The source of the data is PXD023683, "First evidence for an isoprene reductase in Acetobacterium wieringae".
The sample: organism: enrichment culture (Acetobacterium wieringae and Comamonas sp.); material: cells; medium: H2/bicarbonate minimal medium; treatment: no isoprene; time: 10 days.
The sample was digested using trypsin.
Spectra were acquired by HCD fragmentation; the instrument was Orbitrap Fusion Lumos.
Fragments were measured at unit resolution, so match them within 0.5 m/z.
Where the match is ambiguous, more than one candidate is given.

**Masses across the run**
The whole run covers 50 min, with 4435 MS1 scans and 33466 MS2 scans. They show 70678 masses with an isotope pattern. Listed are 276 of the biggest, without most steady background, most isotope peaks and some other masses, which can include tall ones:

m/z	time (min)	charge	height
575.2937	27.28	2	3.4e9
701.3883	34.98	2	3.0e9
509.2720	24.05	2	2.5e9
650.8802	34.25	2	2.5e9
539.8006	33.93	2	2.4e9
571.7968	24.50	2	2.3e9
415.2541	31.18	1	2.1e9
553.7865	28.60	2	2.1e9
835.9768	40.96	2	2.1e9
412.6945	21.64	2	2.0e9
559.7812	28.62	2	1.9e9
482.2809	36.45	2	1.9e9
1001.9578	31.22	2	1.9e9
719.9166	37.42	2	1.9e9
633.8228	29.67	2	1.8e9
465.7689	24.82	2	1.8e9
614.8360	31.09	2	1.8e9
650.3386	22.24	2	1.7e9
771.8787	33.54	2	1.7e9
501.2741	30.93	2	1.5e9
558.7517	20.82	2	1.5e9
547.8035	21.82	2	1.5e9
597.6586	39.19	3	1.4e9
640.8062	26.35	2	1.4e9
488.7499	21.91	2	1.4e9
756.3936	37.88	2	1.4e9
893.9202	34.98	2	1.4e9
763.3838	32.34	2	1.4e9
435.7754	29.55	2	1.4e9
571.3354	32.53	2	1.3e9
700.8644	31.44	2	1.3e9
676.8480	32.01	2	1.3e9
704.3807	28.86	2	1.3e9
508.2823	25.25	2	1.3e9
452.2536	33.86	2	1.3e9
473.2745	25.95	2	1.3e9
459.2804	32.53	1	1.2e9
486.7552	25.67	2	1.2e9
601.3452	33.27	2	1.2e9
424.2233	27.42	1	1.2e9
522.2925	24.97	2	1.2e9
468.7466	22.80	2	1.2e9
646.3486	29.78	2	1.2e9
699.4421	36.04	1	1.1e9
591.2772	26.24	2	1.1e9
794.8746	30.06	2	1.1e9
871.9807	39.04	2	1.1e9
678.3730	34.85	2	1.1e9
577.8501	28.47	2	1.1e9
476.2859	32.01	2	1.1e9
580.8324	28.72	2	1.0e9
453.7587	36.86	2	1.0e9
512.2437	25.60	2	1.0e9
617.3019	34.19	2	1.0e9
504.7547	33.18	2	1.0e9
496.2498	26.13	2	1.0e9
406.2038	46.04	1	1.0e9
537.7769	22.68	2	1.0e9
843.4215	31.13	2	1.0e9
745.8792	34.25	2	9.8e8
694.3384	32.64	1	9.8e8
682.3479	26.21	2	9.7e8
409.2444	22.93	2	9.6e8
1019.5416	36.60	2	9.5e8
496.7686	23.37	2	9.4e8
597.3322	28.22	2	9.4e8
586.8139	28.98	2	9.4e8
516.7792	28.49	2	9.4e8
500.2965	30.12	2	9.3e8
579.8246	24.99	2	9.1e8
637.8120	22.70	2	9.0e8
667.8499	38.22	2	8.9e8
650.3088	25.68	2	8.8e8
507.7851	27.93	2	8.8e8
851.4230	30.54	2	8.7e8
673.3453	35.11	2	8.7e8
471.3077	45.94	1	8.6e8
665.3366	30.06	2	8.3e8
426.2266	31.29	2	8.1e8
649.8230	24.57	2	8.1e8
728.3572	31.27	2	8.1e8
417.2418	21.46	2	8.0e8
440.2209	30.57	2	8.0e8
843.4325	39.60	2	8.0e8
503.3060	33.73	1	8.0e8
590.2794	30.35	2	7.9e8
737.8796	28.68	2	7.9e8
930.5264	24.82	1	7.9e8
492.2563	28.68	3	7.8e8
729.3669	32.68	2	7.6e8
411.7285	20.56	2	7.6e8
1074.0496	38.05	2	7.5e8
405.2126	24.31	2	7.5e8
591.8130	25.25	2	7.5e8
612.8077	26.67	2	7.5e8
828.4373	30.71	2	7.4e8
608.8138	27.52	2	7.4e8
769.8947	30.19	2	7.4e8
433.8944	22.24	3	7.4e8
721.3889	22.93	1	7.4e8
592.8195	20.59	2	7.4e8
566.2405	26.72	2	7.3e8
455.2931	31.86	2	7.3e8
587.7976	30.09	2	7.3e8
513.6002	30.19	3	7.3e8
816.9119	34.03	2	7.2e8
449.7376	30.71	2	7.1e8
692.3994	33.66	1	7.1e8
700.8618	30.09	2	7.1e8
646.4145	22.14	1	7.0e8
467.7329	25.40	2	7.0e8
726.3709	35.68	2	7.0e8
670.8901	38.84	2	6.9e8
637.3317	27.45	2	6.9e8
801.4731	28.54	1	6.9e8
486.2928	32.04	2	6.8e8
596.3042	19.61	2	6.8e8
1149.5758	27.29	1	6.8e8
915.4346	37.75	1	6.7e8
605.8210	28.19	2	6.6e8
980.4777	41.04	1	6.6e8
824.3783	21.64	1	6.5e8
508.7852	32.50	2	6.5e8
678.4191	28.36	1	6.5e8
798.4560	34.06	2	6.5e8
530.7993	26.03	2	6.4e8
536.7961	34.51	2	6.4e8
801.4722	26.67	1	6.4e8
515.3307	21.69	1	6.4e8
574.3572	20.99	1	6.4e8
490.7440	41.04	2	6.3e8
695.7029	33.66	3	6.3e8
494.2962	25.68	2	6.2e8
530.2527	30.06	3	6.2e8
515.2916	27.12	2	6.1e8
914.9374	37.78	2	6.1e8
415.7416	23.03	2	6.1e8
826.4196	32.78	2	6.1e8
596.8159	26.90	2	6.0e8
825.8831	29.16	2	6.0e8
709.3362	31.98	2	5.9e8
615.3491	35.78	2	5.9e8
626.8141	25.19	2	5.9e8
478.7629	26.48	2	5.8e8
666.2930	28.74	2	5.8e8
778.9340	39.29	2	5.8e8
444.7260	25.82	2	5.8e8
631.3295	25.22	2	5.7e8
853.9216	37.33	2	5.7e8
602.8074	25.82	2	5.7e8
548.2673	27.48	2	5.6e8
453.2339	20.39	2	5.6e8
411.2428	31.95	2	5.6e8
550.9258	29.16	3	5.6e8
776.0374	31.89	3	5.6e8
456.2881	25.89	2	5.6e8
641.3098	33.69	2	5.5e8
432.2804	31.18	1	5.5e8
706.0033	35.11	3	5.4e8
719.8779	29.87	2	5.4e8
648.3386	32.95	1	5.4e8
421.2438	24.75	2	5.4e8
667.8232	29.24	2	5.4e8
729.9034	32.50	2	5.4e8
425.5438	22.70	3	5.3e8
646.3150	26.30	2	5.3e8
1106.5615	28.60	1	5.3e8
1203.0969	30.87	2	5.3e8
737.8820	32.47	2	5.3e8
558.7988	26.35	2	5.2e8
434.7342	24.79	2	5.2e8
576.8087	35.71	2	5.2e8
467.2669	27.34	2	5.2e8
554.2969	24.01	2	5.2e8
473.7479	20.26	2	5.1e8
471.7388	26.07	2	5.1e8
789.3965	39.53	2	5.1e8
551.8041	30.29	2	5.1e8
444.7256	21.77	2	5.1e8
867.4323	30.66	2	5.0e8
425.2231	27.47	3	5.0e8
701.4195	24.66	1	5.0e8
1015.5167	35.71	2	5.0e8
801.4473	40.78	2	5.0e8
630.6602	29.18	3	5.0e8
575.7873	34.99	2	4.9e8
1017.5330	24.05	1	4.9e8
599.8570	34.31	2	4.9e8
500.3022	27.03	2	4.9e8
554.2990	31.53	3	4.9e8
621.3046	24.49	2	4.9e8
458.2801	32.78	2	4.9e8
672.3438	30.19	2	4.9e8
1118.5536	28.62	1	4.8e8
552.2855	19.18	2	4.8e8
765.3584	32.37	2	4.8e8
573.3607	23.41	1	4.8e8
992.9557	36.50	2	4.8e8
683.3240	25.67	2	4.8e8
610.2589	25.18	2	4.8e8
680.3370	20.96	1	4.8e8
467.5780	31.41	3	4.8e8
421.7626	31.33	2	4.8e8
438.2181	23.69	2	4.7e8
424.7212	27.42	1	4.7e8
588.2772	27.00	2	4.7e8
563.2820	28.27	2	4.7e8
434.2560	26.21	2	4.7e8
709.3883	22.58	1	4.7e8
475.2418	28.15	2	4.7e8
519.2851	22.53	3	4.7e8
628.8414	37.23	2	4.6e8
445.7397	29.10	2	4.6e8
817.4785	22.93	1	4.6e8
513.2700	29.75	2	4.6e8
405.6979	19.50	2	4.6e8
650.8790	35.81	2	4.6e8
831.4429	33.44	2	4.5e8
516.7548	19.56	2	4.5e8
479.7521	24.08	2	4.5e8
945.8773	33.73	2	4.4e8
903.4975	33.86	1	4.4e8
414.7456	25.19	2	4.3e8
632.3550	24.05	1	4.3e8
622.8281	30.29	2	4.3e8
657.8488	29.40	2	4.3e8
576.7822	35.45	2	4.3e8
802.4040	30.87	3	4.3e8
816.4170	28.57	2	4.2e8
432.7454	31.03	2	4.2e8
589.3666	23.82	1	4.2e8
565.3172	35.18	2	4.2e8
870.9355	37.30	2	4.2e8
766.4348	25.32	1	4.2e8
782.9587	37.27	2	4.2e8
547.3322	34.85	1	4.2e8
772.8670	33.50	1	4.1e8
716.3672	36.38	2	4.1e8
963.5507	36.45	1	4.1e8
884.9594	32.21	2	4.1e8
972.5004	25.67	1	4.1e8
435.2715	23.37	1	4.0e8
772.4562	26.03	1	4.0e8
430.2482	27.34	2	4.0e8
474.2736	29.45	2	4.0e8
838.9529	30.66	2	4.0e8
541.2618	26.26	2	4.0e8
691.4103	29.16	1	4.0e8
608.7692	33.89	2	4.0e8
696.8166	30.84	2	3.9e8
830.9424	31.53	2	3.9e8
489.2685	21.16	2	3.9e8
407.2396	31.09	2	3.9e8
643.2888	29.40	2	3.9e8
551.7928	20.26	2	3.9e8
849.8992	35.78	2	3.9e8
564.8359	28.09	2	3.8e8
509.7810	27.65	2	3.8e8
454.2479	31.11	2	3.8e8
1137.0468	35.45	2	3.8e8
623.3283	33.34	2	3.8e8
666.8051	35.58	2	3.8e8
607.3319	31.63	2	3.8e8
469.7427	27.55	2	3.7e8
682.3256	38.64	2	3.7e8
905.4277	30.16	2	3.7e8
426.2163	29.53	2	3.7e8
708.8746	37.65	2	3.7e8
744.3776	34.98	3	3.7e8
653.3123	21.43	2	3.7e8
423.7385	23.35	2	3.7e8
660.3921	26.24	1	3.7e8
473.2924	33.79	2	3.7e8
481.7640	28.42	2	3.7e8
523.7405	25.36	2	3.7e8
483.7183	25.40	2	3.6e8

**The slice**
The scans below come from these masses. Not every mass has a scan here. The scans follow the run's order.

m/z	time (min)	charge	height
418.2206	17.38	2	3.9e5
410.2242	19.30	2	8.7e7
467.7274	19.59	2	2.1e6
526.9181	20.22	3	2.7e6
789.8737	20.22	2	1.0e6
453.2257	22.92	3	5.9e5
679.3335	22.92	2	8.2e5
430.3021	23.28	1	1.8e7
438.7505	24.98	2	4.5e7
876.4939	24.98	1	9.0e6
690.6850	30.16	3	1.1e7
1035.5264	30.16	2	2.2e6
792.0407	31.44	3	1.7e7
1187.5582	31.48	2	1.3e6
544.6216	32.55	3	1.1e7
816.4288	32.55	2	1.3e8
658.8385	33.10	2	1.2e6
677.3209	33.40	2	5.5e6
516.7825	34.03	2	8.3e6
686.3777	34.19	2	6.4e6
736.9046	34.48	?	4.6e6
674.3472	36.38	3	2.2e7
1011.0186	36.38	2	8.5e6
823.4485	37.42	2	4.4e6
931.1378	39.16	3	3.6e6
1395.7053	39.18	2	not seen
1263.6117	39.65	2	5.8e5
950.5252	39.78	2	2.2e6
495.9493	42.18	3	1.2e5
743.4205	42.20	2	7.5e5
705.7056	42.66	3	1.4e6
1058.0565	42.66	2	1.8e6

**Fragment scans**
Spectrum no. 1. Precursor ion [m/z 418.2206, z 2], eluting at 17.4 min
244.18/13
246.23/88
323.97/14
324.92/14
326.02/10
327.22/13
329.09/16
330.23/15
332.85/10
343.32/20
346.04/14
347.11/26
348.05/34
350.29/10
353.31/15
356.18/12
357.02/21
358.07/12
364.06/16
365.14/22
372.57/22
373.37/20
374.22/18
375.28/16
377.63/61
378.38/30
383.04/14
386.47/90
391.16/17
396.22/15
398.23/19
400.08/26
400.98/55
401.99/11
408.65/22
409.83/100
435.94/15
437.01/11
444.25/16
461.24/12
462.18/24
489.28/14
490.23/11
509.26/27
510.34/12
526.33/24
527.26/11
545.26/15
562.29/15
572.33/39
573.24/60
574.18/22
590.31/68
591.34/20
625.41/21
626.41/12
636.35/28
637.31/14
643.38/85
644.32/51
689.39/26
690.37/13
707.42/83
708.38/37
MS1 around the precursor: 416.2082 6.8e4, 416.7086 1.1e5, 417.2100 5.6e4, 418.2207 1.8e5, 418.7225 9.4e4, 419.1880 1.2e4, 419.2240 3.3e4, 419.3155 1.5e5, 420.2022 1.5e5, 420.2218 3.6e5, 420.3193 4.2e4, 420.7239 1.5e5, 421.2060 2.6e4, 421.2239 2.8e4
Peak labels:
m/z 246.23: y2 +VK
m/z 375.28: y3 +E
m/z 489.28: y4 +N
m/z 636.35: y5 +M(+15.99)
m/z 707.42: y6 +A
m/z 461.24: b4
m/z 590.31: b5 +E
m/z 689.39: b6 +V
m/z 444.25: b4-NH3
m/z 572.33: b5-H2O
m/z 591.34: b5 isotope
m/z 637.31: y5 isotope
m/z 708.38: y6 isotope
Assignment: KAM(+15.99)NEVK, very strong

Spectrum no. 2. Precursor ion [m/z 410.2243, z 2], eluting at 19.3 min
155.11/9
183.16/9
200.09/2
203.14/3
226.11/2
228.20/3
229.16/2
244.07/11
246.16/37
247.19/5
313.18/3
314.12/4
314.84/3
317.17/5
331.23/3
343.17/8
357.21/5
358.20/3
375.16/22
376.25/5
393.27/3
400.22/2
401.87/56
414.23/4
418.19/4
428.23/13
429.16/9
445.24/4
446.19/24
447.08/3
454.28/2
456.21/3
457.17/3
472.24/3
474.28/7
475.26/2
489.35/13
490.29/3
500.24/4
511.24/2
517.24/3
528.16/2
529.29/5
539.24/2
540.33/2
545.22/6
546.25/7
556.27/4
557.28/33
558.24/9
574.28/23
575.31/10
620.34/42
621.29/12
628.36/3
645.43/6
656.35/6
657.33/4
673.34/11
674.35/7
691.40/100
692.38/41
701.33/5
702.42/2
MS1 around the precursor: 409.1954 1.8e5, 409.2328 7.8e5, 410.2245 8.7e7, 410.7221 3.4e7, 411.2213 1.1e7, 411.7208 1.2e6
Against scan 1, this peptide measures about 15.99 Da lighter. The peaks in common include that scan's y2, y3 and y4. Moved by the same mass: scan 1's b4 to 445.24, b5 to 574.28, b6 to 673.34, y5 to 620.34, y6 to 691.40.
Peak labels:
m/z 246.16: y2 +VK
m/z 375.16: y3 +E
m/z 489.35: y4 +N
m/z 620.34: y5 +M
m/z 691.40: y6 +A
m/z 200.09: b2 +KA
m/z 331.23: b3 +M
m/z 445.24: b4 +N
m/z 574.28: b5 +E
m/z 673.34: b6 +V
m/z 228.20: y2-H2O
m/z 357.21: y3-H2O
m/z 472.24: y4-NH3
m/z 183.16: b2-NH3
m/z 313.18: b3-H2O
m/z 314.12: b3-NH3
m/z 428.23: b4-NH3
m/z 556.27: b5-H2O
m/z 557.28: b5-NH3
m/z 656.35: b6-NH3
m/z 376.25: y3 isotope
m/z 490.29: y4 isotope
m/z 558.24: b5-NH3 isotope
m/z 575.31: b5 isotope
m/z 621.29: y5 isotope
m/z 692.38: y6 isotope
Assignment: KAMNEVK, very strong

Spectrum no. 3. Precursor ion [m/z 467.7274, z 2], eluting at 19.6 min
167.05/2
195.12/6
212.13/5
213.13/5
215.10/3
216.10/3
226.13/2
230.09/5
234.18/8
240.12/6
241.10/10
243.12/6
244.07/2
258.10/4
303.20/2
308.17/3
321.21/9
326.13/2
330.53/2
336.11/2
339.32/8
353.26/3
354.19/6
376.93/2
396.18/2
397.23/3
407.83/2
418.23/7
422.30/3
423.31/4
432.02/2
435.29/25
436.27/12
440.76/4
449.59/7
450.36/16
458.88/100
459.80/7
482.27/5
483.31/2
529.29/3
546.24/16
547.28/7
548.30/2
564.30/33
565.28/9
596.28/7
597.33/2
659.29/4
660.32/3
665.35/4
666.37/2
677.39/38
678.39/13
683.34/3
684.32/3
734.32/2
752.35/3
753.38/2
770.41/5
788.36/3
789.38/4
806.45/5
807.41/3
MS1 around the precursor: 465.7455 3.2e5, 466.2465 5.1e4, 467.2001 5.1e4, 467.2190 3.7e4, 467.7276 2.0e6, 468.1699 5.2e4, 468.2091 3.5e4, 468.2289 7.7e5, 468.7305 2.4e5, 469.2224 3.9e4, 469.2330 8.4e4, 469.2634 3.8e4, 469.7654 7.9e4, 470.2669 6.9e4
Peak labels:
m/z 234.18: y2 +SK
m/z 321.21: y3 +S
m/z 435.29: y4 +N
m/z 564.30: y5 +E
m/z 677.39: y6 +L
m/z 339.32: y6++
m/z 806.45: y7 +E
m/z 258.10: b2 +QE
m/z 788.36: b7
m/z 303.20: y3-H2O
m/z 418.23: y4-NH3
m/z 546.24: y5-H2O
m/z 789.38: y7-NH3
m/z 240.12: b2-H2O
m/z 241.10: b2-NH3
m/z 353.26: b3-H2O
m/z 354.19: b3-NH3
m/z 482.27: b4-H2O
m/z 596.28: b5-H2O
m/z 683.34: b6-H2O
m/z 770.41: b7-H2O
m/z 230.09: a2
m/z 458.88: prec-H2O++
m/z 565.28: y5 isotope
m/z 678.39: y6 isotope
m/z 807.41: y7 isotope
Assignment: QELENSSK, very strong

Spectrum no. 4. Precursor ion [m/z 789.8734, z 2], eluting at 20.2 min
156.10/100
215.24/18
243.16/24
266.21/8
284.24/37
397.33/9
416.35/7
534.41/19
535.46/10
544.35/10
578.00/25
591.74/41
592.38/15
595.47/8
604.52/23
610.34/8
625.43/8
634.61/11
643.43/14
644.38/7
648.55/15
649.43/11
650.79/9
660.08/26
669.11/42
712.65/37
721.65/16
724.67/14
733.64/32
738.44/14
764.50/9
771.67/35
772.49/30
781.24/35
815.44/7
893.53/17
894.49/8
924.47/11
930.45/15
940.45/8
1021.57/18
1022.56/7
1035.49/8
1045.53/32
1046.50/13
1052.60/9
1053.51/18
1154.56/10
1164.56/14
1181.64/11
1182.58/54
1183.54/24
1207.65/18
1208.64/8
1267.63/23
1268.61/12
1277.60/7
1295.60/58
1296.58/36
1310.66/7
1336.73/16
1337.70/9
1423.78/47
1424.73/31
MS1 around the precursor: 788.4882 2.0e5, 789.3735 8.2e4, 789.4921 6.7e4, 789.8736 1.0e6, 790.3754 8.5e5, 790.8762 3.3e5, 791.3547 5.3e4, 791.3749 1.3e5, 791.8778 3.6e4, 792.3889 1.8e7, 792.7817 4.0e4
Peak labels:
m/z 156.10: y1 +H
m/z 284.24: y2 +K
m/z 397.33: y3 +I
m/z 534.41: y4 +H
m/z 649.43: y5 +D
m/z 764.50: y6 +D
m/z 893.53: y7 +E
m/z 1021.57: y8 +K
m/z 1207.65: y10 +GE
m/z 604.52: y10++
m/z 1336.73: y11 +E
m/z 669.11: y11++
m/z 733.64: y12++ +E
m/z 243.16: b2 +IE
m/z 815.44: b7
m/z 930.45: b8 +D
m/z 1045.53: b9 +D
m/z 1182.58: b10 +H
m/z 591.74: b10++
m/z 1295.60: b11 +I
m/z 648.55: b11++
m/z 1423.78: b12 +K
m/z 712.65: b12++
m/z 266.21: y2-H2O
m/z 595.47: y10-H2O++
m/z 660.08: y11-H2O++
m/z 1164.56: b10-H2O
m/z 1277.60: b11-H2O
m/z 215.24: a2
m/z 1154.56: a10
m/z 1267.63: a11
m/z 781.24: prec-H2O++
m/z 894.49: y7 isotope
m/z 1022.56: y8 isotope
m/z 1046.50: b9 isotope
m/z 1183.54: b10 isotope
m/z 1208.64: y10 isotope
m/z 1296.58: b11 isotope
m/z 1337.70: y11 isotope
m/z 1424.73: b12 isotope
Assignment: IEEGEKEDDHIKH, very strong

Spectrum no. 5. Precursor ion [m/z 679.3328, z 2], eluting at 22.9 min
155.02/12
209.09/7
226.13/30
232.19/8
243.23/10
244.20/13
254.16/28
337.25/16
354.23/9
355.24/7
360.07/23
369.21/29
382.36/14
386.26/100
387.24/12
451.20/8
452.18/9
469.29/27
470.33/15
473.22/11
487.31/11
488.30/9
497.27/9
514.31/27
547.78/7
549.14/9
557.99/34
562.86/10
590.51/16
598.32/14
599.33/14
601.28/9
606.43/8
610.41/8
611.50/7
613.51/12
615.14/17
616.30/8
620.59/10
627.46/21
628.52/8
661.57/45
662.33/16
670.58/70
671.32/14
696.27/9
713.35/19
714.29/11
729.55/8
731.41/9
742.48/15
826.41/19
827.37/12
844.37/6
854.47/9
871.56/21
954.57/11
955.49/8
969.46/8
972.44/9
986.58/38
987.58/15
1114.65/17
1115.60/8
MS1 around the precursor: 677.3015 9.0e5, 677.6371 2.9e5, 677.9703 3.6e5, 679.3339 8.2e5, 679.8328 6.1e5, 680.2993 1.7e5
Peak labels:
m/z 232.19: y2 +VN
m/z 386.26: y4 +PG
m/z 514.31: y5 +K
m/z 627.46: y6 +L
m/z 742.48: y7 +D
m/z 871.56: y8 +E
m/z 986.58: y9 +D
m/z 1114.65: y10 +K
m/z 557.99: y10++
m/z 615.14: y11++ +N
m/z 244.20: b2 +EN
m/z 487.31: b4 +KD
m/z 616.30: b5 +E
m/z 731.41: b6 +D
m/z 844.37: b7 +L
m/z 972.44: b8 +K
m/z 613.51: b11++ +PGV
m/z 369.21: y4-NH3
m/z 610.41: y6-NH3
m/z 854.47: y8-NH3
m/z 226.13: b2-H2O
m/z 354.23: b3-H2O
m/z 469.29: b4-H2O
m/z 598.32: b5-H2O
m/z 599.33: b5-NH3
m/z 713.35: b6-H2O
m/z 826.41: b7-H2O
m/z 954.57: b8-H2O
m/z 670.58: prec-H2O++
m/z 387.24: y4 isotope
m/z 628.52: y6 isotope
m/z 987.58: y9 isotope
m/z 1115.60: y10 isotope
Assignment: ENKDEDLKPGVN, very strong

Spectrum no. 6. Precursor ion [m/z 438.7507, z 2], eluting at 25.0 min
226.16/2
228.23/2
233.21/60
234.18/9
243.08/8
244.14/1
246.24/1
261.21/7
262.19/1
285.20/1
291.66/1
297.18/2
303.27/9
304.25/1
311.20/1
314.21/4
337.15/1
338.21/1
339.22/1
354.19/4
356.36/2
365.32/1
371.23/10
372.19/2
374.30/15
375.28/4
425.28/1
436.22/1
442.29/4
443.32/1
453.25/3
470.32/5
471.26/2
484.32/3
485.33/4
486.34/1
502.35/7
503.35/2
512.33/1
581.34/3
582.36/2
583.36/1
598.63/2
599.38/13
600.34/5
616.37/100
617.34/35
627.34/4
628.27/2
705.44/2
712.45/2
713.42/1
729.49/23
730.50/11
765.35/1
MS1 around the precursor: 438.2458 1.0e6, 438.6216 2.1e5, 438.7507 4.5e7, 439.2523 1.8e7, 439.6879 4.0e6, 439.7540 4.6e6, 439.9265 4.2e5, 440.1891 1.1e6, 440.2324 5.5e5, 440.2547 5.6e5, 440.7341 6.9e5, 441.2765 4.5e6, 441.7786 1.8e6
Peak labels:
m/z 303.27: y3 +GVK
m/z 374.30: y4 +A
m/z 502.35: y5 +Q
m/z 616.37: y6 +N
m/z 729.49: y7 +I
m/z 261.21: b2 +FI
m/z 375.28: b3 +N
m/z 503.35: b4 +Q
m/z 484.32: y5-H2O
m/z 599.38: y6-NH3
m/z 243.08: b2-H2O
m/z 233.21: a2
m/z 600.34: y6-NH3 isotope
m/z 617.34: y6 isotope
Assignment: FINQAGVK, very strong

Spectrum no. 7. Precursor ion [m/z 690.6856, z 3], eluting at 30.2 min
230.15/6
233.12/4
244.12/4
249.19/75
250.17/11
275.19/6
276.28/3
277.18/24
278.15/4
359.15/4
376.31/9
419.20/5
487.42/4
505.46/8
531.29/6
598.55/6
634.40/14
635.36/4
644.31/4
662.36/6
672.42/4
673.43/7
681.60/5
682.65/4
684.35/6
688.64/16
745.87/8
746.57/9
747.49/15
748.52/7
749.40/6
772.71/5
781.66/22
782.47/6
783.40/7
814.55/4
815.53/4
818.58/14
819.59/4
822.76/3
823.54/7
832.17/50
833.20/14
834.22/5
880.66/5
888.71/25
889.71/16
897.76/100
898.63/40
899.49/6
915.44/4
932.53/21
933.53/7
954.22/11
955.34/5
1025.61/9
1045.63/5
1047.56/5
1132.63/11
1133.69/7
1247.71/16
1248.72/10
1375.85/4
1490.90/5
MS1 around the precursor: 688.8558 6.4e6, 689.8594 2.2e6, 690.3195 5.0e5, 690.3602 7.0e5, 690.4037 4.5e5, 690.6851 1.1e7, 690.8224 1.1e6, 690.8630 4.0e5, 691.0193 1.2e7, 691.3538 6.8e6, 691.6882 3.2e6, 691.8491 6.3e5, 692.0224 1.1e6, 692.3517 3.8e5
Peak labels:
m/z 275.19: y2 +KK
m/z 376.31: y3 +T
m/z 505.46: y4 +E
m/z 634.40: y5 +E
m/z 747.49: y6 +L
m/z 818.58: y7 +A
m/z 932.53: y8 +N
m/z 1045.63: y9 +L
m/z 1132.63: y10 +S
m/z 1247.71: y11 +D
m/z 1375.85: y12 +K
m/z 688.64: y12++
m/z 1490.90: y13 +D
m/z 745.87: y13++
m/z 781.66: y14++ +A
m/z 832.17: y15++ +T
m/z 897.76: y16++ +M
m/z 954.22: y17++ +I
m/z 277.18: b2 +YI
m/z 823.54: b7
m/z 1025.61: b9 +DS
m/z 662.36: b12++ +LNA
m/z 783.40: b14++ +LE
m/z 487.42: y4-H2O
m/z 915.44: y8-NH3
m/z 888.71: y16-H2O++
m/z 249.19: a2
m/z 635.36: y5 isotope
m/z 748.52: y6 isotope
m/z 819.59: y7 isotope
m/z 933.53: y8 isotope
m/z 1133.69: y10 isotope
m/z 1248.72: y11 isotope
Assignment: YIMTADKDSLNALEETKK, very strong

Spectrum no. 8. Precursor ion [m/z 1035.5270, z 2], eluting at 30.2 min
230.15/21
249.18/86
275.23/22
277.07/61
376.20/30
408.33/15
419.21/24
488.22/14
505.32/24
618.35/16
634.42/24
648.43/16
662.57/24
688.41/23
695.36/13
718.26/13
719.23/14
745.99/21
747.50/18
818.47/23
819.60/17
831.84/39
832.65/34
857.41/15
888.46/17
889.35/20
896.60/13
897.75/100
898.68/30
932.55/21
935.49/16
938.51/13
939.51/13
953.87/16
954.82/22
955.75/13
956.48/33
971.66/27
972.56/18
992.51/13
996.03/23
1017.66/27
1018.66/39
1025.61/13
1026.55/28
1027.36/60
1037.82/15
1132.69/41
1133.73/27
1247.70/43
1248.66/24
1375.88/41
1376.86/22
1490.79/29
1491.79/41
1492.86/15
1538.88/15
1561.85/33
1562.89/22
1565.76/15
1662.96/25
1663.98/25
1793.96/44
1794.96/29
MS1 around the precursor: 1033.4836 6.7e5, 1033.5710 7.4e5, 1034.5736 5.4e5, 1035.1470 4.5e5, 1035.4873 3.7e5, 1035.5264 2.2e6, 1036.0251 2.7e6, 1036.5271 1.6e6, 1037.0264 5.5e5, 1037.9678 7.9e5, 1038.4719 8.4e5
Same neutral mass as scan 7, in a different charge state and at about the same time. The peaks in common include scan 7's y10, y11, y12, y12++, y13, y13++, y15++ and y16++.
Peak labels:
m/z 275.23: y2 +KK
m/z 376.20: y3 +T
m/z 505.32: y4 +E
m/z 634.42: y5 +E
m/z 747.50: y6 +L
m/z 818.47: y7 +A
m/z 932.55: y8 +N
m/z 1132.69: y10 +SL
m/z 1247.70: y11 +D
m/z 1375.88: y12 +K
m/z 688.41: y12++
m/z 1490.79: y13 +D
m/z 745.99: y13++
m/z 1561.85: y14 +A
m/z 1662.96: y15 +T
m/z 831.84: y15++
m/z 1793.96: y16 +M
m/z 897.75: y16++
m/z 277.07: b2 +YI
m/z 408.33: b3 +M
m/z 695.36: b6 +TAD
m/z 938.51: b8 +KD
m/z 1025.61: b9 +S
m/z 662.57: b12++ +LNA
m/z 1565.76: b14 +LE
m/z 888.46: y16-H2O++
m/z 249.18: a2
m/z 1026.55: prec-H2O++
m/z 1133.73: y10 isotope
m/z 1248.66: y11 isotope
m/z 1376.86: y12 isotope
m/z 1562.89: y14 isotope
m/z 1663.98: y15 isotope
m/z 1794.96: y16 isotope
Assignment: YIMTADKDSLNALEETKK, very strong

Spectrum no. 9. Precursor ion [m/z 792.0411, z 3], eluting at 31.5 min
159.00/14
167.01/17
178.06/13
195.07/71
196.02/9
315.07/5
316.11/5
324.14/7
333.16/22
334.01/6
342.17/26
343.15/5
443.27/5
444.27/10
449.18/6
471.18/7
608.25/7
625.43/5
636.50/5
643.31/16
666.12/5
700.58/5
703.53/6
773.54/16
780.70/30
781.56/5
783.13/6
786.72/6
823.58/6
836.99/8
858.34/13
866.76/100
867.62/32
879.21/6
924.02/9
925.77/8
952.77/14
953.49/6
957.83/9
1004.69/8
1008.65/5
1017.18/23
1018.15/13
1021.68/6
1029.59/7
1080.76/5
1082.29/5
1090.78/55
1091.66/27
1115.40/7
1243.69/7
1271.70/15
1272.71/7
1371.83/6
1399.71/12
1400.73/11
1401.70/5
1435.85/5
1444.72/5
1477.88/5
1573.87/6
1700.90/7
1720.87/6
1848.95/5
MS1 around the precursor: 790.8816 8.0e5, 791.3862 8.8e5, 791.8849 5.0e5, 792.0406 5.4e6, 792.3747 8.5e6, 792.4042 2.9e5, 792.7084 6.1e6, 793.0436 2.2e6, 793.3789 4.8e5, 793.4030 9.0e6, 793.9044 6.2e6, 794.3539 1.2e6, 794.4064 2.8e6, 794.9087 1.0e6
Peak labels:
m/z 333.16: y2 +WK
m/z 703.53: y5 +LEQ
m/z 1115.40: y9
m/z 1271.70: y10 +R
m/z 636.50: y10++
m/z 866.76: y14++
m/z 924.02: y15++ +D
m/z 952.77: y16++ +G
m/z 1017.18: y17++ +E
m/z 1090.78: y18++ +F
m/z 195.07: b2 +GH
m/z 342.17: b3 +F
m/z 471.18: b4 +E
m/z 643.31: b6 +GD
m/z 957.83: b17++
m/z 1021.68: b18++ +Q
m/z 316.11: y2-NH3
m/z 444.27: y3-NH3
m/z 178.06: b2-NH3
m/z 324.14: b3-H2O
m/z 167.01: a2 or y2++
m/z 159.00: imm. W
m/z 1272.71: y10 isotope
Assignment: GHFEGDPTVYRPEGELEQWK, very strong

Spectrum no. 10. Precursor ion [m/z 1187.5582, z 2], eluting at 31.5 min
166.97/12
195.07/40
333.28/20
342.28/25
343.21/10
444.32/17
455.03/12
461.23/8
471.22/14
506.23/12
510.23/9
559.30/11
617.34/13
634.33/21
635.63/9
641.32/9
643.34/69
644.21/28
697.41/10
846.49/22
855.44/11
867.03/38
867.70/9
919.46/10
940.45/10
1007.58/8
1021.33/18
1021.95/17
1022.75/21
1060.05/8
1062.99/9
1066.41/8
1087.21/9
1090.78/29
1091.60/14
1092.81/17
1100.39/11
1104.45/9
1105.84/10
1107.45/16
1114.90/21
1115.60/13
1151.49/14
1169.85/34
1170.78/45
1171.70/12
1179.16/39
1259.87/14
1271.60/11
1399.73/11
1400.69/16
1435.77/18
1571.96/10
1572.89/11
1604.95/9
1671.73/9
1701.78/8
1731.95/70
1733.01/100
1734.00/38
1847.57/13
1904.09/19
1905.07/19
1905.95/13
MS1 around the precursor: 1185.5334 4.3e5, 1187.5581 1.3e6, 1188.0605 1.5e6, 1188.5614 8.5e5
Same neutral mass as scan 9, in a different charge state and at about the same time. The peaks in common include scan 9's b2, b3, b4, b6, y2, y9, y10 and y18++.
Peak labels:
m/z 333.28: y2 +WK
m/z 461.23: y3 +Q
m/z 1115.60: y9
m/z 1271.60: y10 +R
m/z 1731.95: y14
m/z 1904.09: y16 +GD
m/z 1090.78: y18++ +FE
m/z 195.07: b2 +GH
m/z 342.28: b3 +F
m/z 471.22: b4 +E
m/z 643.34: b6 +GD
m/z 940.45: b9 +PTV
m/z 1671.73: b15
m/z 444.32: y3-NH3
m/z 510.23: b5-H2O
m/z 644.21: b6 isotope
m/z 1905.07: y16 isotope
Assignment: GHFEGDPTVYRPEGELEQWK, very strong

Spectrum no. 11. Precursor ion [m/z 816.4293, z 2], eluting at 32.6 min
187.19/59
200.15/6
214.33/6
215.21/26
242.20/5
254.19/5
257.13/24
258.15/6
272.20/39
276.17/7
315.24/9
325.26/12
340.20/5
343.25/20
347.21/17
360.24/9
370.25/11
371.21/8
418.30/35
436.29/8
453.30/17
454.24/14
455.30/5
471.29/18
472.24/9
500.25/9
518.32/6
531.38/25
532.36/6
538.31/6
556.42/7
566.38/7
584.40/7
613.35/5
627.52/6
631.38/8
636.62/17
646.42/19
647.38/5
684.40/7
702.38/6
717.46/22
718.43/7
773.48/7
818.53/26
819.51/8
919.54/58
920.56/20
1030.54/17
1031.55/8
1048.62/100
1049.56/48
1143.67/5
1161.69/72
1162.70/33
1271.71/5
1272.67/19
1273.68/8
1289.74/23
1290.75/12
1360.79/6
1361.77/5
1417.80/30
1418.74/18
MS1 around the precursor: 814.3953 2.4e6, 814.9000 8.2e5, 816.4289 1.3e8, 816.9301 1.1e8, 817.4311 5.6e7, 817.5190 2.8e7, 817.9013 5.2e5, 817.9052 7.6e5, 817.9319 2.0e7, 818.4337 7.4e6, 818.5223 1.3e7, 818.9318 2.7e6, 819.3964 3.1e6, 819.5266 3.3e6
Peak labels:
m/z 276.17: y2 +EK
m/z 347.21: y3 +A
m/z 418.30: y4 +A
m/z 531.38: y5 +I
m/z 646.42: y6 +D
m/z 717.46: y7 +A
m/z 818.53: y8 +T
m/z 919.54: y9 +T
m/z 1048.62: y10 +E
m/z 1161.69: y11 +I
m/z 1289.74: y12 +Q
m/z 1360.79: y13 +A
m/z 1417.80: y14 +G
m/z 215.21: b2 +TL
m/z 272.20: b3 +G
m/z 343.25: b4 +A
m/z 471.29: b5 +Q
m/z 584.40: b6 +I
m/z 1030.54: y10-H2O
m/z 1143.67: y11-H2O
m/z 1271.71: y12-H2O
m/z 1272.67: y12-NH3
m/z 636.62: y12-H2O++
m/z 254.19: b3-H2O
m/z 325.26: b4-H2O
m/z 453.30: b5-H2O
m/z 566.38: b6-H2O
m/z 187.19: a2
m/z 315.24: a4
m/z 556.42: a6
m/z 532.36: y5 isotope
m/z 647.38: y6 isotope
m/z 718.43: y7 isotope
m/z 819.51: y8 isotope
m/z 920.56: y9 isotope
m/z 1049.56: y10 isotope
m/z 1162.70: y11 isotope
m/z 1273.68: y12-NH3 isotope
m/z 1290.75: y12 isotope
m/z 1361.77: y13 isotope
m/z 1418.74: y14 isotope
Assignment: TLGAQIETTADIAAEK, very strong

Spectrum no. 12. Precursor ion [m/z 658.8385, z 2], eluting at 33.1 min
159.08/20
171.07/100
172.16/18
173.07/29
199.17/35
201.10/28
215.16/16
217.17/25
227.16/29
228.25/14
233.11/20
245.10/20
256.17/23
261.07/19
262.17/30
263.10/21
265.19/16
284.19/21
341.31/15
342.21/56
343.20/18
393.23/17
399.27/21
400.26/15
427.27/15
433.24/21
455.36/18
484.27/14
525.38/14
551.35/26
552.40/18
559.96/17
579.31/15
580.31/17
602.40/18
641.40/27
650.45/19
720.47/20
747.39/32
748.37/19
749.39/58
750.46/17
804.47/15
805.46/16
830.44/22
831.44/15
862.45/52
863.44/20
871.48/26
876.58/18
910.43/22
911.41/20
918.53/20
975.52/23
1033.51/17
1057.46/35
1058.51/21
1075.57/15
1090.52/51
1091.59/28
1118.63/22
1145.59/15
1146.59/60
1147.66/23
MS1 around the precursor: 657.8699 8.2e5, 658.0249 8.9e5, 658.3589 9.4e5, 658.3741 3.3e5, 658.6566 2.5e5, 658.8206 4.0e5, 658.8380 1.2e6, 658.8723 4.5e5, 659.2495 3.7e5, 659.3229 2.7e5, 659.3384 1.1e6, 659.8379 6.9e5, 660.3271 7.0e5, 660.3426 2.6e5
Peak labels:
m/z 433.24: y3 +EER
m/z 749.39: y6 +NSN(+0.98)
m/z 862.45: y7 +I
m/z 975.52: y8 +I
m/z 1090.52: y9 +D
m/z 602.40: y10++ +L
m/z 227.16: b2 +IL
m/z 342.21: b3 +D
m/z 455.36: b4 +I
m/z 199.17: a2
m/z 427.27: a4
m/z 750.46: y6 isotope
m/z 863.44: y7 isotope
m/z 1091.59: y9 isotope
Assignment: ILDIINSN(+0.98)EER, moderate; ILDIIN(+0.98)SNEER, very weak
The fragments leave the site open.

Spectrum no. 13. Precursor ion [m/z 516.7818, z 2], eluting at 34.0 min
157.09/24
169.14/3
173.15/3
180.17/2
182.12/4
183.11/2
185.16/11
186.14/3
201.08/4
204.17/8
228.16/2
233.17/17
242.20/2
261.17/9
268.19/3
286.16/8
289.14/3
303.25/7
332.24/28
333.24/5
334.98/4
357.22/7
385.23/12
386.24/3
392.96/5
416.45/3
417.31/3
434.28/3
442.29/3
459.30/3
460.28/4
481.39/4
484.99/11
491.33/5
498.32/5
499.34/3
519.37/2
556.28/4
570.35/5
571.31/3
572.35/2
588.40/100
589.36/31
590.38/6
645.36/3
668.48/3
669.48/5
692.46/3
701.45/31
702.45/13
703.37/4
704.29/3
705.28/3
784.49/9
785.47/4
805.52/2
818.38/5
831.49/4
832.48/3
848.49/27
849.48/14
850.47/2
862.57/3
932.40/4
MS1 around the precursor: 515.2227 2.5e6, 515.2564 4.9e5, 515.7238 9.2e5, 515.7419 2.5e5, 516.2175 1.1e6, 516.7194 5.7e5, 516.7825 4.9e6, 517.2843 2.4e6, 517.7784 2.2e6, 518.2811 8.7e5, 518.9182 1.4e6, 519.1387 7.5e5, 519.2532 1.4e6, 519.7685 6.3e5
Peak labels:
m/z 204.17: y2 +GK
m/z 303.25: y3 +V
m/z 434.28: y4 +M
m/z 491.33: y5 +G
m/z 588.40: y6 +P
m/z 701.45: y7 +I
m/z 848.49: y8 +M(+15.99)
m/z 185.16: b2 +AL
m/z 332.24: b3 +M(+15.99)
m/z 570.35: y6-H2O
m/z 831.49: y8-NH3
m/z 157.09: a2
m/z 589.36: y6 isotope
m/z 702.45: y7 isotope
m/z 832.48: y8-NH3 isotope
m/z 849.48: y8 isotope
Assignment: ALM(+15.99)IPGMVGK, very strong

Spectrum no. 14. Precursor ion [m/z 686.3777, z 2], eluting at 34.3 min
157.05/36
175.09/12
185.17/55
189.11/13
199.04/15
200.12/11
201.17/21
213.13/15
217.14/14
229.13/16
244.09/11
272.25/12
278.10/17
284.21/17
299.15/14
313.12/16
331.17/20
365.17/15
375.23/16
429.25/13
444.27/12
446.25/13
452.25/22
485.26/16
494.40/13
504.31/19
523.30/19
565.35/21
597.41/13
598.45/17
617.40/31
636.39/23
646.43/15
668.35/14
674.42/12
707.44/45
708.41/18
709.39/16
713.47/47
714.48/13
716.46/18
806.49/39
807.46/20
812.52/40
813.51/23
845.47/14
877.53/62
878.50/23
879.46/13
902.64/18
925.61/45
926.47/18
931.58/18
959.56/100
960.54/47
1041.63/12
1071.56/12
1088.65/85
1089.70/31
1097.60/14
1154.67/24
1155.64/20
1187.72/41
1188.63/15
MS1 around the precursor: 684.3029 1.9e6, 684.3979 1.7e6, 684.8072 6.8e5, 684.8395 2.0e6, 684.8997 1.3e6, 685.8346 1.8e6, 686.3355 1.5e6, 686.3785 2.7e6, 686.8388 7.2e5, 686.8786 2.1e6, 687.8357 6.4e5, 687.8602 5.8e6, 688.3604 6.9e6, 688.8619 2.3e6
Peak labels:
m/z 175.09: y1 +R
m/z 375.23: y3 +SL
m/z 504.31: y4 +E
m/z 617.40: y5 +I
m/z 716.46: y6 +V
m/z 845.47: y7 +E
m/z 902.64: y8 +G
m/z 959.56: y9 +G
m/z 1088.65: y10 +E
m/z 1187.72: y11 +V
m/z 185.17: b2 +AI
m/z 284.21: b3 +V
m/z 1071.56: y10-NH3
m/z 452.25: b5-H2O
m/z 157.05: a2 or y1-H2O
m/z 960.54: y9 isotope
m/z 1089.70: y10 isotope
m/z 1188.63: y11 isotope
Assignment: AIVEGGEVIESLR, very strong

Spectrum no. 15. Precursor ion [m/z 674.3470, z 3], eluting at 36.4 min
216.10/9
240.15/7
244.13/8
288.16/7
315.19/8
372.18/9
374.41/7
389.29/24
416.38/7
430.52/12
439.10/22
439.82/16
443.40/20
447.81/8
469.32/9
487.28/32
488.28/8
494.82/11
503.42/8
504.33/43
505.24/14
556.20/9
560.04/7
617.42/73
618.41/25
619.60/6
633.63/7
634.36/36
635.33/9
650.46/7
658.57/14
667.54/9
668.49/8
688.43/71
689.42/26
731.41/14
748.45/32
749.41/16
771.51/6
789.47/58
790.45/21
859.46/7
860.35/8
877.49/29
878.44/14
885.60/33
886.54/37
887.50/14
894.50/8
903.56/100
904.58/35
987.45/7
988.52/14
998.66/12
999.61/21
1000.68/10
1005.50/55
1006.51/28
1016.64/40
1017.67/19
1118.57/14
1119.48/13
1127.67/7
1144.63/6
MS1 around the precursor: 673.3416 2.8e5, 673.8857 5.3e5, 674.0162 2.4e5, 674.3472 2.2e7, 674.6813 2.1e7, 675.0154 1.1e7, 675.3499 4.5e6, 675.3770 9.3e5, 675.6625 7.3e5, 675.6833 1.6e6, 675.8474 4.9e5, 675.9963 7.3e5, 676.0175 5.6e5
Peak labels:
m/z 288.16: y2 +LR
m/z 389.29: y3 +T
m/z 504.33: y4 +D
m/z 617.42: y5 +L
m/z 688.43: y6 +A
m/z 789.47: y7 +T
m/z 903.56: y8 +N
m/z 1016.64: y9 +L
m/z 1144.63: y10 +Q
m/z 315.19: b3 +KAD
m/z 416.38: b4 +T
m/z 487.28: b5 +A
m/z 244.13: b5++
m/z 634.36: b6 +F
m/z 748.45: b7 +N
m/z 877.49: b8 +E
m/z 1005.50: b9 +Q
m/z 503.42: b9++
m/z 1118.57: b10 +L
m/z 560.04: b10++
m/z 667.54: b12++ +NT
m/z 372.18: y3-NH3
m/z 771.51: y7-H2O
m/z 886.54: y8-NH3
m/z 998.66: y9-H2O
m/z 999.61: y9-NH3
m/z 1127.67: y10-NH3
m/z 469.32: b5-H2O
m/z 731.41: b7-NH3
m/z 859.46: b8-H2O
m/z 860.35: b8-NH3
m/z 987.45: b9-H2O
m/z 988.52: b9-NH3
m/z 658.57: b12-H2O++
m/z 488.28: b5 isotope
m/z 505.24: y4 isotope
m/z 618.41: y5 isotope
m/z 635.33: b6 isotope
m/z 689.42: y6 isotope
m/z 749.41: b7 isotope
m/z 790.45: y7 isotope
m/z 878.44: b8 isotope
m/z 887.50: y8-NH3 isotope
m/z 904.58: y8 isotope
m/z 1000.68: y9-NH3 isotope
m/z 1006.51: b9 isotope
m/z 1017.67: y9 isotope
Assignment: KADTAFNEQLNTALDTLR, very strong

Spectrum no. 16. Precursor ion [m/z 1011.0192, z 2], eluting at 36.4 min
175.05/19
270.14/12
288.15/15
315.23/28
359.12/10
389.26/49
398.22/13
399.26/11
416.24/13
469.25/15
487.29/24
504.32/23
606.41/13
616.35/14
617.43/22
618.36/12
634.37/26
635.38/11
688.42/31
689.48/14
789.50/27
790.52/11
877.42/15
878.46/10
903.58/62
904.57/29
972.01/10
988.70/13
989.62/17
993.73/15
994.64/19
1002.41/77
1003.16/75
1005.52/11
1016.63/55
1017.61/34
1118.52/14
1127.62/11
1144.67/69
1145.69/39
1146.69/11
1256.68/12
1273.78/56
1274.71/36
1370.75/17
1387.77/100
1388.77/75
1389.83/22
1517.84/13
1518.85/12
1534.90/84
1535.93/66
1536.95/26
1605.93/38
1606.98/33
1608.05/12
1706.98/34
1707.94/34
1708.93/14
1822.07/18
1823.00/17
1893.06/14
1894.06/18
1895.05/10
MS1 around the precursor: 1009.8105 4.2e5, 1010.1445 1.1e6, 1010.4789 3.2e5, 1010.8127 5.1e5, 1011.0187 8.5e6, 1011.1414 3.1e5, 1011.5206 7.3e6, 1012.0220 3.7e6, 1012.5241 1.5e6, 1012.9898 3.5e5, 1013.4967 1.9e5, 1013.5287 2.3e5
The same neutral mass as scan 15, in a different charge state and at about the same time. The peaks in common include scan 15's y3, y4, y5, y6, y7, y8, y9 and y10.
Peak labels:
m/z 175.05: y1 +R
m/z 288.15: y2 +L
m/z 389.26: y3 +T
m/z 504.32: y4 +D
m/z 617.43: y5 +L
m/z 688.42: y6 +A
m/z 789.50: y7 +T
m/z 903.58: y8 +N
m/z 1016.63: y9 +L
m/z 1144.67: y10 +Q
m/z 1273.78: y11 +E
m/z 1387.77: y12 +N
m/z 1534.90: y13 +F
m/z 1605.93: y14 +A
m/z 1706.98: y15 +T
m/z 1822.07: y16 +D
m/z 1893.06: y17 +A
m/z 315.23: b3 +KAD
m/z 416.24: b4 +T
m/z 487.29: b5 +A
m/z 634.37: b6 +F
m/z 877.42: b8 +NE
m/z 1005.52: b9 +Q
m/z 1118.52: b10 +L
m/z 1517.84: b14
m/z 1127.62: y10-NH3
m/z 1256.68: y11-NH3
m/z 1370.75: y12-NH3
m/z 398.22: b4-H2O
m/z 469.25: b5-H2O
m/z 616.35: b6-H2O
m/z 606.41: a6
m/z 1002.41: prec-H2O++
m/z 618.36: y5 isotope
m/z 635.38: b6 isotope
m/z 689.48: y6 isotope
m/z 790.52: y7 isotope
m/z 878.46: b8 isotope
m/z 904.57: y8 isotope
m/z 1017.61: y9 isotope
m/z 1145.69: y10 isotope
m/z 1274.71: y11 isotope
m/z 1388.77: y12 isotope
m/z 1518.85: b14 isotope
m/z 1535.93: y13 isotope
m/z 1606.98: y14 isotope
m/z 1707.94: y15 isotope
m/z 1823.00: y16 isotope
m/z 1894.06: y17 isotope
Assignment: KADTAFNEQLNTALDTLR, very strong

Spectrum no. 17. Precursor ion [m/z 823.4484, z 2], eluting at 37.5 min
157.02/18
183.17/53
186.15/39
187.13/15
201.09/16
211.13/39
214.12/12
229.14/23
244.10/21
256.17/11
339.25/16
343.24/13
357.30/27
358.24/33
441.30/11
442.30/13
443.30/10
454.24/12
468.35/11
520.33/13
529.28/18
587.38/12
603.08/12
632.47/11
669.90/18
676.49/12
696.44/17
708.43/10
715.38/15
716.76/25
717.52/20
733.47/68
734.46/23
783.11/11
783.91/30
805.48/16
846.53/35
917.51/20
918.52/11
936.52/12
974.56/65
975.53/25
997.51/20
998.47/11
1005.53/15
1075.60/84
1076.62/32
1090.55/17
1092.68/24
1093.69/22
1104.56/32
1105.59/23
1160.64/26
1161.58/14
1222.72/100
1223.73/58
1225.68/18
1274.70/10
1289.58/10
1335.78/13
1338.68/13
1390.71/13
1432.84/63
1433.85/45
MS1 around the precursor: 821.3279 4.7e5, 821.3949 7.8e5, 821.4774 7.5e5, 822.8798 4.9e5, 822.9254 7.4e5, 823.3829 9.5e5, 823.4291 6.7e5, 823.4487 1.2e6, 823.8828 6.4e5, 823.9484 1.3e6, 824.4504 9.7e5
Peak labels:
m/z 676.49: y6
m/z 733.47: y7 +G
m/z 846.53: y8 +L
m/z 917.51: y9 +A
m/z 974.56: y10 +G
m/z 1075.60: y11 +T
m/z 1222.72: y12 +F
m/z 1335.78: y13 +I
m/z 1432.84: y14 +P
m/z 214.12: b2 +NV
m/z 229.14: y2-NH3
m/z 715.38: y7-H2O
m/z 186.15: a2
m/z 734.46: y7 isotope
m/z 918.52: y9 isotope
m/z 975.53: y10 isotope
m/z 1076.62: y11 isotope
m/z 1223.73: y12 isotope
m/z 1433.85: y14 isotope
Assignment: NVPIFTGALGSTEIAR, very strong

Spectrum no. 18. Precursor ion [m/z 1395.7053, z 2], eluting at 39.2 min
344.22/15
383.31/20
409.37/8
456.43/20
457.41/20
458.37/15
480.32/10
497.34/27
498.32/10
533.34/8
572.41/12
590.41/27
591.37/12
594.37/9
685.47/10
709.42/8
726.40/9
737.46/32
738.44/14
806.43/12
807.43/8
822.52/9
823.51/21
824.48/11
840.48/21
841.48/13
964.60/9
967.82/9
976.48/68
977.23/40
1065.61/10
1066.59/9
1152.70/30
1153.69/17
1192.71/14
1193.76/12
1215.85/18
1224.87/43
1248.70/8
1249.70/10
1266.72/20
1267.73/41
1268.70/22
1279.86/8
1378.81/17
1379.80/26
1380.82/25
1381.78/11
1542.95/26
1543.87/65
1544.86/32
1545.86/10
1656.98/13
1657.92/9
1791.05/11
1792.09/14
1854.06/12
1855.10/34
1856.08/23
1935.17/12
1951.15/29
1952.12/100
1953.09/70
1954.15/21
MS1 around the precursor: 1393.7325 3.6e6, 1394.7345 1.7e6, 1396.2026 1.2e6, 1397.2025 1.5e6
Peak labels:
m/z 533.34: y5
m/z 590.41: y6 +G
m/z 737.46: y7 +F
m/z 964.60: y9 +NI
m/z 1065.61: y10 +T
m/z 1152.70: y11 +S
m/z 1266.72: y12 +N
m/z 1379.80: y13 +I
m/z 1542.95: y14 +Y
m/z 1854.06: y17 +PTI
m/z 1951.15: y18 +P
m/z 976.48: y18++
m/z 344.22: b3 +TNQ
m/z 726.40: b7
m/z 840.48: b8 +N
m/z 1248.70: b12
m/z 572.41: y6-H2O
m/z 1249.70: y12-NH3
m/z 594.37: b6-NH3
m/z 709.42: b7-NH3
m/z 822.52: b8-H2O
m/z 823.51: b8-NH3
m/z 591.37: y6 isotope
m/z 738.44: y7 isotope
m/z 824.48: b8-NH3 isotope
m/z 841.48: b8 isotope
m/z 1066.59: y10 isotope
m/z 1153.69: y11 isotope
m/z 1380.82: y13 isotope
Assignment: TNQPLGDNPPTIYINSTNIFGGTEVK, very strong

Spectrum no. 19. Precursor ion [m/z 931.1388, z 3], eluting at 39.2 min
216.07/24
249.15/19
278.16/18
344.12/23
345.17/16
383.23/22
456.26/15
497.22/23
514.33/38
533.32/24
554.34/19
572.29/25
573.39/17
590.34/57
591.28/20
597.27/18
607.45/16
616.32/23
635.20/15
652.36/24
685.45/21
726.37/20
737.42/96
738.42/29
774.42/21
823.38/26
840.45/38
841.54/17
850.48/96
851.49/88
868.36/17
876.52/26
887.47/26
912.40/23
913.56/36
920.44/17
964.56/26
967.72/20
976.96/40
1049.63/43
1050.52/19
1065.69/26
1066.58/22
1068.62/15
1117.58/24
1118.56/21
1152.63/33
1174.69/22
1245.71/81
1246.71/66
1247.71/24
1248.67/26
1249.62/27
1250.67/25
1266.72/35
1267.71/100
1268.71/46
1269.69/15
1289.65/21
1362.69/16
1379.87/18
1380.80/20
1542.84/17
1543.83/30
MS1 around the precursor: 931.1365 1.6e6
Peak labels:
m/z 533.32: y5
m/z 590.34: y6 +G
m/z 737.42: y7 +F
m/z 850.48: y8 +I
m/z 964.56: y9 +N
m/z 1065.69: y10 +T
m/z 1152.63: y11 +S
m/z 1266.72: y12 +N
m/z 1379.87: y13 +I
m/z 1542.84: y14 +Y
m/z 216.07: b2 +TN
m/z 344.12: b3 +Q
m/z 554.34: b5 +PL
m/z 726.37: b7 +GD
m/z 840.45: b8 +N
m/z 1248.67: b12
m/z 572.29: y6-H2O
m/z 1249.62: y12-NH3
m/z 1362.69: y13-NH3
m/z 823.38: b8-NH3
m/z 920.44: b9-NH3
m/z 1117.58: b11-H2O
m/z 591.28: y6 isotope
m/z 738.42: y7 isotope
m/z 841.54: b8 isotope
m/z 1066.58: y10 isotope
m/z 1250.67: y12-NH3 isotope
Assignment: TNQPLGDNPPTIYINSTNIFGGTEVK as its M+1 isotope, very strong

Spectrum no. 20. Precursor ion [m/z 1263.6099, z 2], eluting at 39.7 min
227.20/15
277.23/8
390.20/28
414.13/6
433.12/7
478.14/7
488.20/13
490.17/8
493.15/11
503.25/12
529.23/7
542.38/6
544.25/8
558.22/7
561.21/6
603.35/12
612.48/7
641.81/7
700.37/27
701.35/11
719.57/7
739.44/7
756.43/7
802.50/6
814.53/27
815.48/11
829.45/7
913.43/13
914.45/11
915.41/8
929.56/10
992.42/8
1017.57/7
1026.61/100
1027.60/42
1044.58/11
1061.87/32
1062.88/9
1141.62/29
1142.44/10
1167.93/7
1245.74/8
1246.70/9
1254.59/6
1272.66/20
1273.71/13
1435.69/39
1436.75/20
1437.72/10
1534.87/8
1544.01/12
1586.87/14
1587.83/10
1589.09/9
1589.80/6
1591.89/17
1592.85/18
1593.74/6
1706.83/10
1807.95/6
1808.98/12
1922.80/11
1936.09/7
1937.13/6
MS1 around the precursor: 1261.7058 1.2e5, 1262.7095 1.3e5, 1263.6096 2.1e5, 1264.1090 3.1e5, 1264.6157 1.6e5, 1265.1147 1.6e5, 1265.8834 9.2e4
Peak labels:
m/z 488.20: y4
m/z 603.35: y5 +D
m/z 700.37: y6 +P
m/z 814.53: y7 +N
m/z 929.56: y8 +D
m/z 1026.61: y9 +P
m/z 1141.62: y10 +D
m/z 1272.66: y11 +M
m/z 1435.69: y12 +Y
m/z 1534.87: y13 +V
m/z 1591.89: y14 +G
m/z 1706.83: y15 +D
m/z 1807.95: y16 +T
m/z 1922.80: y17 +D
m/z 227.20: b2 +LI
m/z 390.20: b3 +Y
m/z 503.25: b4 +L
m/z 719.57: b6 +TD
m/z 992.42: b9 +TDG
m/z 802.50: b7-H2O
m/z 1808.98: b16-H2O
m/z 815.48: y7 isotope
m/z 1027.60: y9 isotope
m/z 1142.44: y10 isotope
m/z 1273.71: y11 isotope
m/z 1436.75: y12 isotope
m/z 1592.85: y14 isotope
Assignment: LIYLTDTDGVYMDPDNPDSIIR, very strong

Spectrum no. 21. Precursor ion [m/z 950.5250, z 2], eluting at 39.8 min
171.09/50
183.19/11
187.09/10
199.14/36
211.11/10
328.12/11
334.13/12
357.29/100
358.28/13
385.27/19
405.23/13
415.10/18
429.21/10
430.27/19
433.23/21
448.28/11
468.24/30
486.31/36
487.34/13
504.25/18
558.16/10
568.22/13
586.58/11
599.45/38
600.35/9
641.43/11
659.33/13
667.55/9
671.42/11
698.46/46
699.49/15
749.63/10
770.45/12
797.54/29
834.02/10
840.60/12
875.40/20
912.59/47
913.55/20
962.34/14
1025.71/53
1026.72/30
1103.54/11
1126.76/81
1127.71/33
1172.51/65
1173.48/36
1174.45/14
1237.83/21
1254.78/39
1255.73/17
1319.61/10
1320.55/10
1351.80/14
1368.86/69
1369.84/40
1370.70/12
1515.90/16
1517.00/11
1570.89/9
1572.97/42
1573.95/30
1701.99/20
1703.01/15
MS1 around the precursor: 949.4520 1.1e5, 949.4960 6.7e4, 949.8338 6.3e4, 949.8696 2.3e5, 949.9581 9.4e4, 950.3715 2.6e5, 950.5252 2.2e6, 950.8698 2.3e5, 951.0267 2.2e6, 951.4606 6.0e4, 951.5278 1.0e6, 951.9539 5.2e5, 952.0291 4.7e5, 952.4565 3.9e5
Peak labels:
m/z 357.29: y3 +PIK
m/z 486.31: y4 +E
m/z 599.45: y5 +I
m/z 698.46: y6 +V
m/z 797.54: y7 +V
m/z 912.59: y8 +D
m/z 1025.71: y9 +L
m/z 1126.76: y10 +T
m/z 1254.78: y11 +Q
m/z 1368.86: y12 +N
m/z 1515.90: y13 +F
m/z 1572.97: y14 +G
m/z 1701.99: y15 +E
m/z 199.14: b2 +VV
m/z 328.12: b3 +E
m/z 385.27: b4 +G
m/z 875.40: b8
m/z 1103.54: b10 +LD
m/z 468.24: y4-H2O
m/z 1237.83: y11-NH3
m/z 1351.80: y12-NH3
m/z 749.63: y13-H2O++
m/z 171.09: a2
m/z 504.25: a5
m/z 358.28: y3 isotope
m/z 487.34: y4 isotope
m/z 600.35: y5 isotope
m/z 699.49: y6 isotope
m/z 913.55: y8 isotope
m/z 1026.72: y9 isotope
m/z 1127.71: y10 isotope
m/z 1255.73: y11 isotope
m/z 1369.84: y12 isotope
m/z 1517.00: y13 isotope
m/z 1573.95: y14 isotope
m/z 1703.01: y15 isotope
Assignment: VVEGFNQTLDVVIEPIK, very strong

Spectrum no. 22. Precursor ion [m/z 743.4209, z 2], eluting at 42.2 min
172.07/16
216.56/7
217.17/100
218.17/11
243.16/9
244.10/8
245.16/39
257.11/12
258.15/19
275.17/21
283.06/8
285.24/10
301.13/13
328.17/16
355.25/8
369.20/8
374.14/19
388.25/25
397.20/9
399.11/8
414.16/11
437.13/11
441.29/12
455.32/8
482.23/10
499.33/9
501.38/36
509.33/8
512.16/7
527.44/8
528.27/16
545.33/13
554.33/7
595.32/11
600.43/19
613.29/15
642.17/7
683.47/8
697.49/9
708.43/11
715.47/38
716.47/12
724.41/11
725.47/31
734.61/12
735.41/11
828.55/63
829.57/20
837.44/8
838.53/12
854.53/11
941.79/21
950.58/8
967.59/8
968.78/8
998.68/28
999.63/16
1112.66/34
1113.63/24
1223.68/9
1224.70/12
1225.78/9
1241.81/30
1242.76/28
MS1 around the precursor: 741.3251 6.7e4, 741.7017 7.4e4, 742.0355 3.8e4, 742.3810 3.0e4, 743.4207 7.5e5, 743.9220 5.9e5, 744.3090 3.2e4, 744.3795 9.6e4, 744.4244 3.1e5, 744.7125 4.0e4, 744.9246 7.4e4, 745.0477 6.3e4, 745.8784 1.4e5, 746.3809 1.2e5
Peak labels:
m/z 275.17: y2 +QK
m/z 388.25: y3 +I
m/z 501.38: y4 +L
m/z 600.43: y5 +V
m/z 715.47: y6 +D
m/z 828.55: y7 +L
m/z 998.68: y9 +GL
m/z 1112.66: y10 +N
m/z 1241.81: y11 +E
m/z 245.16: b2 +ML
m/z 374.14: b3 +E
m/z 545.33: b5 +NG
m/z 257.11: y2-H2O
m/z 258.15: y2-NH3
m/z 697.49: y6-H2O
m/z 1223.68: y11-H2O
m/z 1224.70: y11-NH3
m/z 528.27: b5-NH3
m/z 967.59: b9-H2O
m/z 217.17: a2
m/z 734.61: prec-H2O++
m/z 716.47: y6 isotope
m/z 829.57: y7 isotope
m/z 999.63: y9 isotope
m/z 1113.63: y10 isotope
m/z 1225.78: y11-NH3 isotope
m/z 1242.76: y11 isotope
Assignment: MLENGLLDVLIQK, very strong

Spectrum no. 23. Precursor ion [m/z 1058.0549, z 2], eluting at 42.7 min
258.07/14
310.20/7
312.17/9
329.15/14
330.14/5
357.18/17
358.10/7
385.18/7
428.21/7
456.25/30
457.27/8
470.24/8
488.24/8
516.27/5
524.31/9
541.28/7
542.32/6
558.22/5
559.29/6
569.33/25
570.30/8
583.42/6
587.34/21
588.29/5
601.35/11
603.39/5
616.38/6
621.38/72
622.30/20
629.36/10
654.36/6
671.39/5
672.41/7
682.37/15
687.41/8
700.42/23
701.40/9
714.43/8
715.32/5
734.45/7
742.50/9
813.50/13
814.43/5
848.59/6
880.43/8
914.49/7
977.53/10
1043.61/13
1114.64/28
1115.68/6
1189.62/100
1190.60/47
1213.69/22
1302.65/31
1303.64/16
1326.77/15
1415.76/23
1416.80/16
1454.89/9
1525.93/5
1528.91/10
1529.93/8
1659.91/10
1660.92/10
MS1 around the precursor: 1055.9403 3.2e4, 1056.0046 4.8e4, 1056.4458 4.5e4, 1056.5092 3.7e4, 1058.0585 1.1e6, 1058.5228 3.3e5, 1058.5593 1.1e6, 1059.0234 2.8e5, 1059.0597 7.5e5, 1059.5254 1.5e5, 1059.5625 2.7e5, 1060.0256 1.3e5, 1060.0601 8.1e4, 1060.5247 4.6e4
Peak labels:
m/z 310.20: y2 +YK
m/z 524.31: y4 +DV
m/z 621.38: y5 +P
m/z 734.45: y6 +I
m/z 848.59: y7 +N
m/z 977.53: y8 +E
m/z 1189.62: y10 +PD
m/z 1302.65: y11 +L
m/z 1415.76: y12 +L
m/z 1528.91: y13 +I
m/z 1659.91: y14 +M
m/z 258.07: b3 +AAD
m/z 357.18: b4 +V
m/z 456.25: b5 +V
m/z 587.34: b6 +M
m/z 700.42: b7 +I
m/z 813.50: b8 +L
m/z 603.39: y5-H2O
m/z 569.33: b6-H2O
m/z 682.37: b7-H2O
m/z 329.15: a4
m/z 428.21: a5
m/z 559.29: a6
m/z 672.41: a7
m/z 457.27: b5 isotope
m/z 588.29: b6 isotope
m/z 622.30: y5 isotope
m/z 701.40: b7 isotope
m/z 814.43: b8 isotope
m/z 1190.60: y10 isotope
m/z 1303.64: y11 isotope
m/z 1416.80: y12 isotope
m/z 1529.93: y13 isotope
m/z 1660.92: y14 isotope
Assignment: AADVVMILLPDENIPDVYK, very strong

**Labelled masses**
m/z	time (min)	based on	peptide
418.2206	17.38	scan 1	KAM(+15.99)NEVK
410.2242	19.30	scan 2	KAMNEVK
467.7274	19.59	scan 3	QELENSSK
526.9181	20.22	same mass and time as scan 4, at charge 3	IEEGEKEDDHIKH
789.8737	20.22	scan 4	IEEGEKEDDHIKH
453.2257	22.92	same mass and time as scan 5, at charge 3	ENKDEDLKPGVN
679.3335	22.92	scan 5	ENKDEDLKPGVN
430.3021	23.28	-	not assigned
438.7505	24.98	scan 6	FINQAGVK
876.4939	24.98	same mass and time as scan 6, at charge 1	FINQAGVK
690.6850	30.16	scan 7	YIMTADKDSLNALEETKK
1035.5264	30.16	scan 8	YIMTADKDSLNALEETKK
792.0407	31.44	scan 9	GHFEGDPTVYRPEGELEQWK
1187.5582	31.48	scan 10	GHFEGDPTVYRPEGELEQWK
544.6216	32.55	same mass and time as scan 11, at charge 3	TLGAQIETTADIAAEK
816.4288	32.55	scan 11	TLGAQIETTADIAAEK
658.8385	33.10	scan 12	ILDIINSN(+0.98)EER (site uncertain)
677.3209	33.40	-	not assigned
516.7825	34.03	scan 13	ALM(+15.99)IPGMVGK
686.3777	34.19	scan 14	AIVEGGEVIESLR
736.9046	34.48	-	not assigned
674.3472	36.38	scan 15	KADTAFNEQLNTALDTLR
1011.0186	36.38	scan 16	KADTAFNEQLNTALDTLR
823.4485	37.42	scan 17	NVPIFTGALGSTEIAR
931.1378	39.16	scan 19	TNQPLGDNPPTIYINSTNIFGGTEVK as its M+1 isotope
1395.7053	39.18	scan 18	TNQPLGDNPPTIYINSTNIFGGTEVK
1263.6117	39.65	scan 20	LIYLTDTDGVYMDPDNPDSIIR
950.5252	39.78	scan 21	VVEGFNQTLDVVIEPIK
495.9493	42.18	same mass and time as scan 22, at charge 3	MLENGLLDVLIQK
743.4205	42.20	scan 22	MLENGLLDVLIQK
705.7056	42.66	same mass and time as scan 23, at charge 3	AADVVMILLPDENIPDVYK
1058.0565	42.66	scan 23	AADVVMILLPDENIPDVYK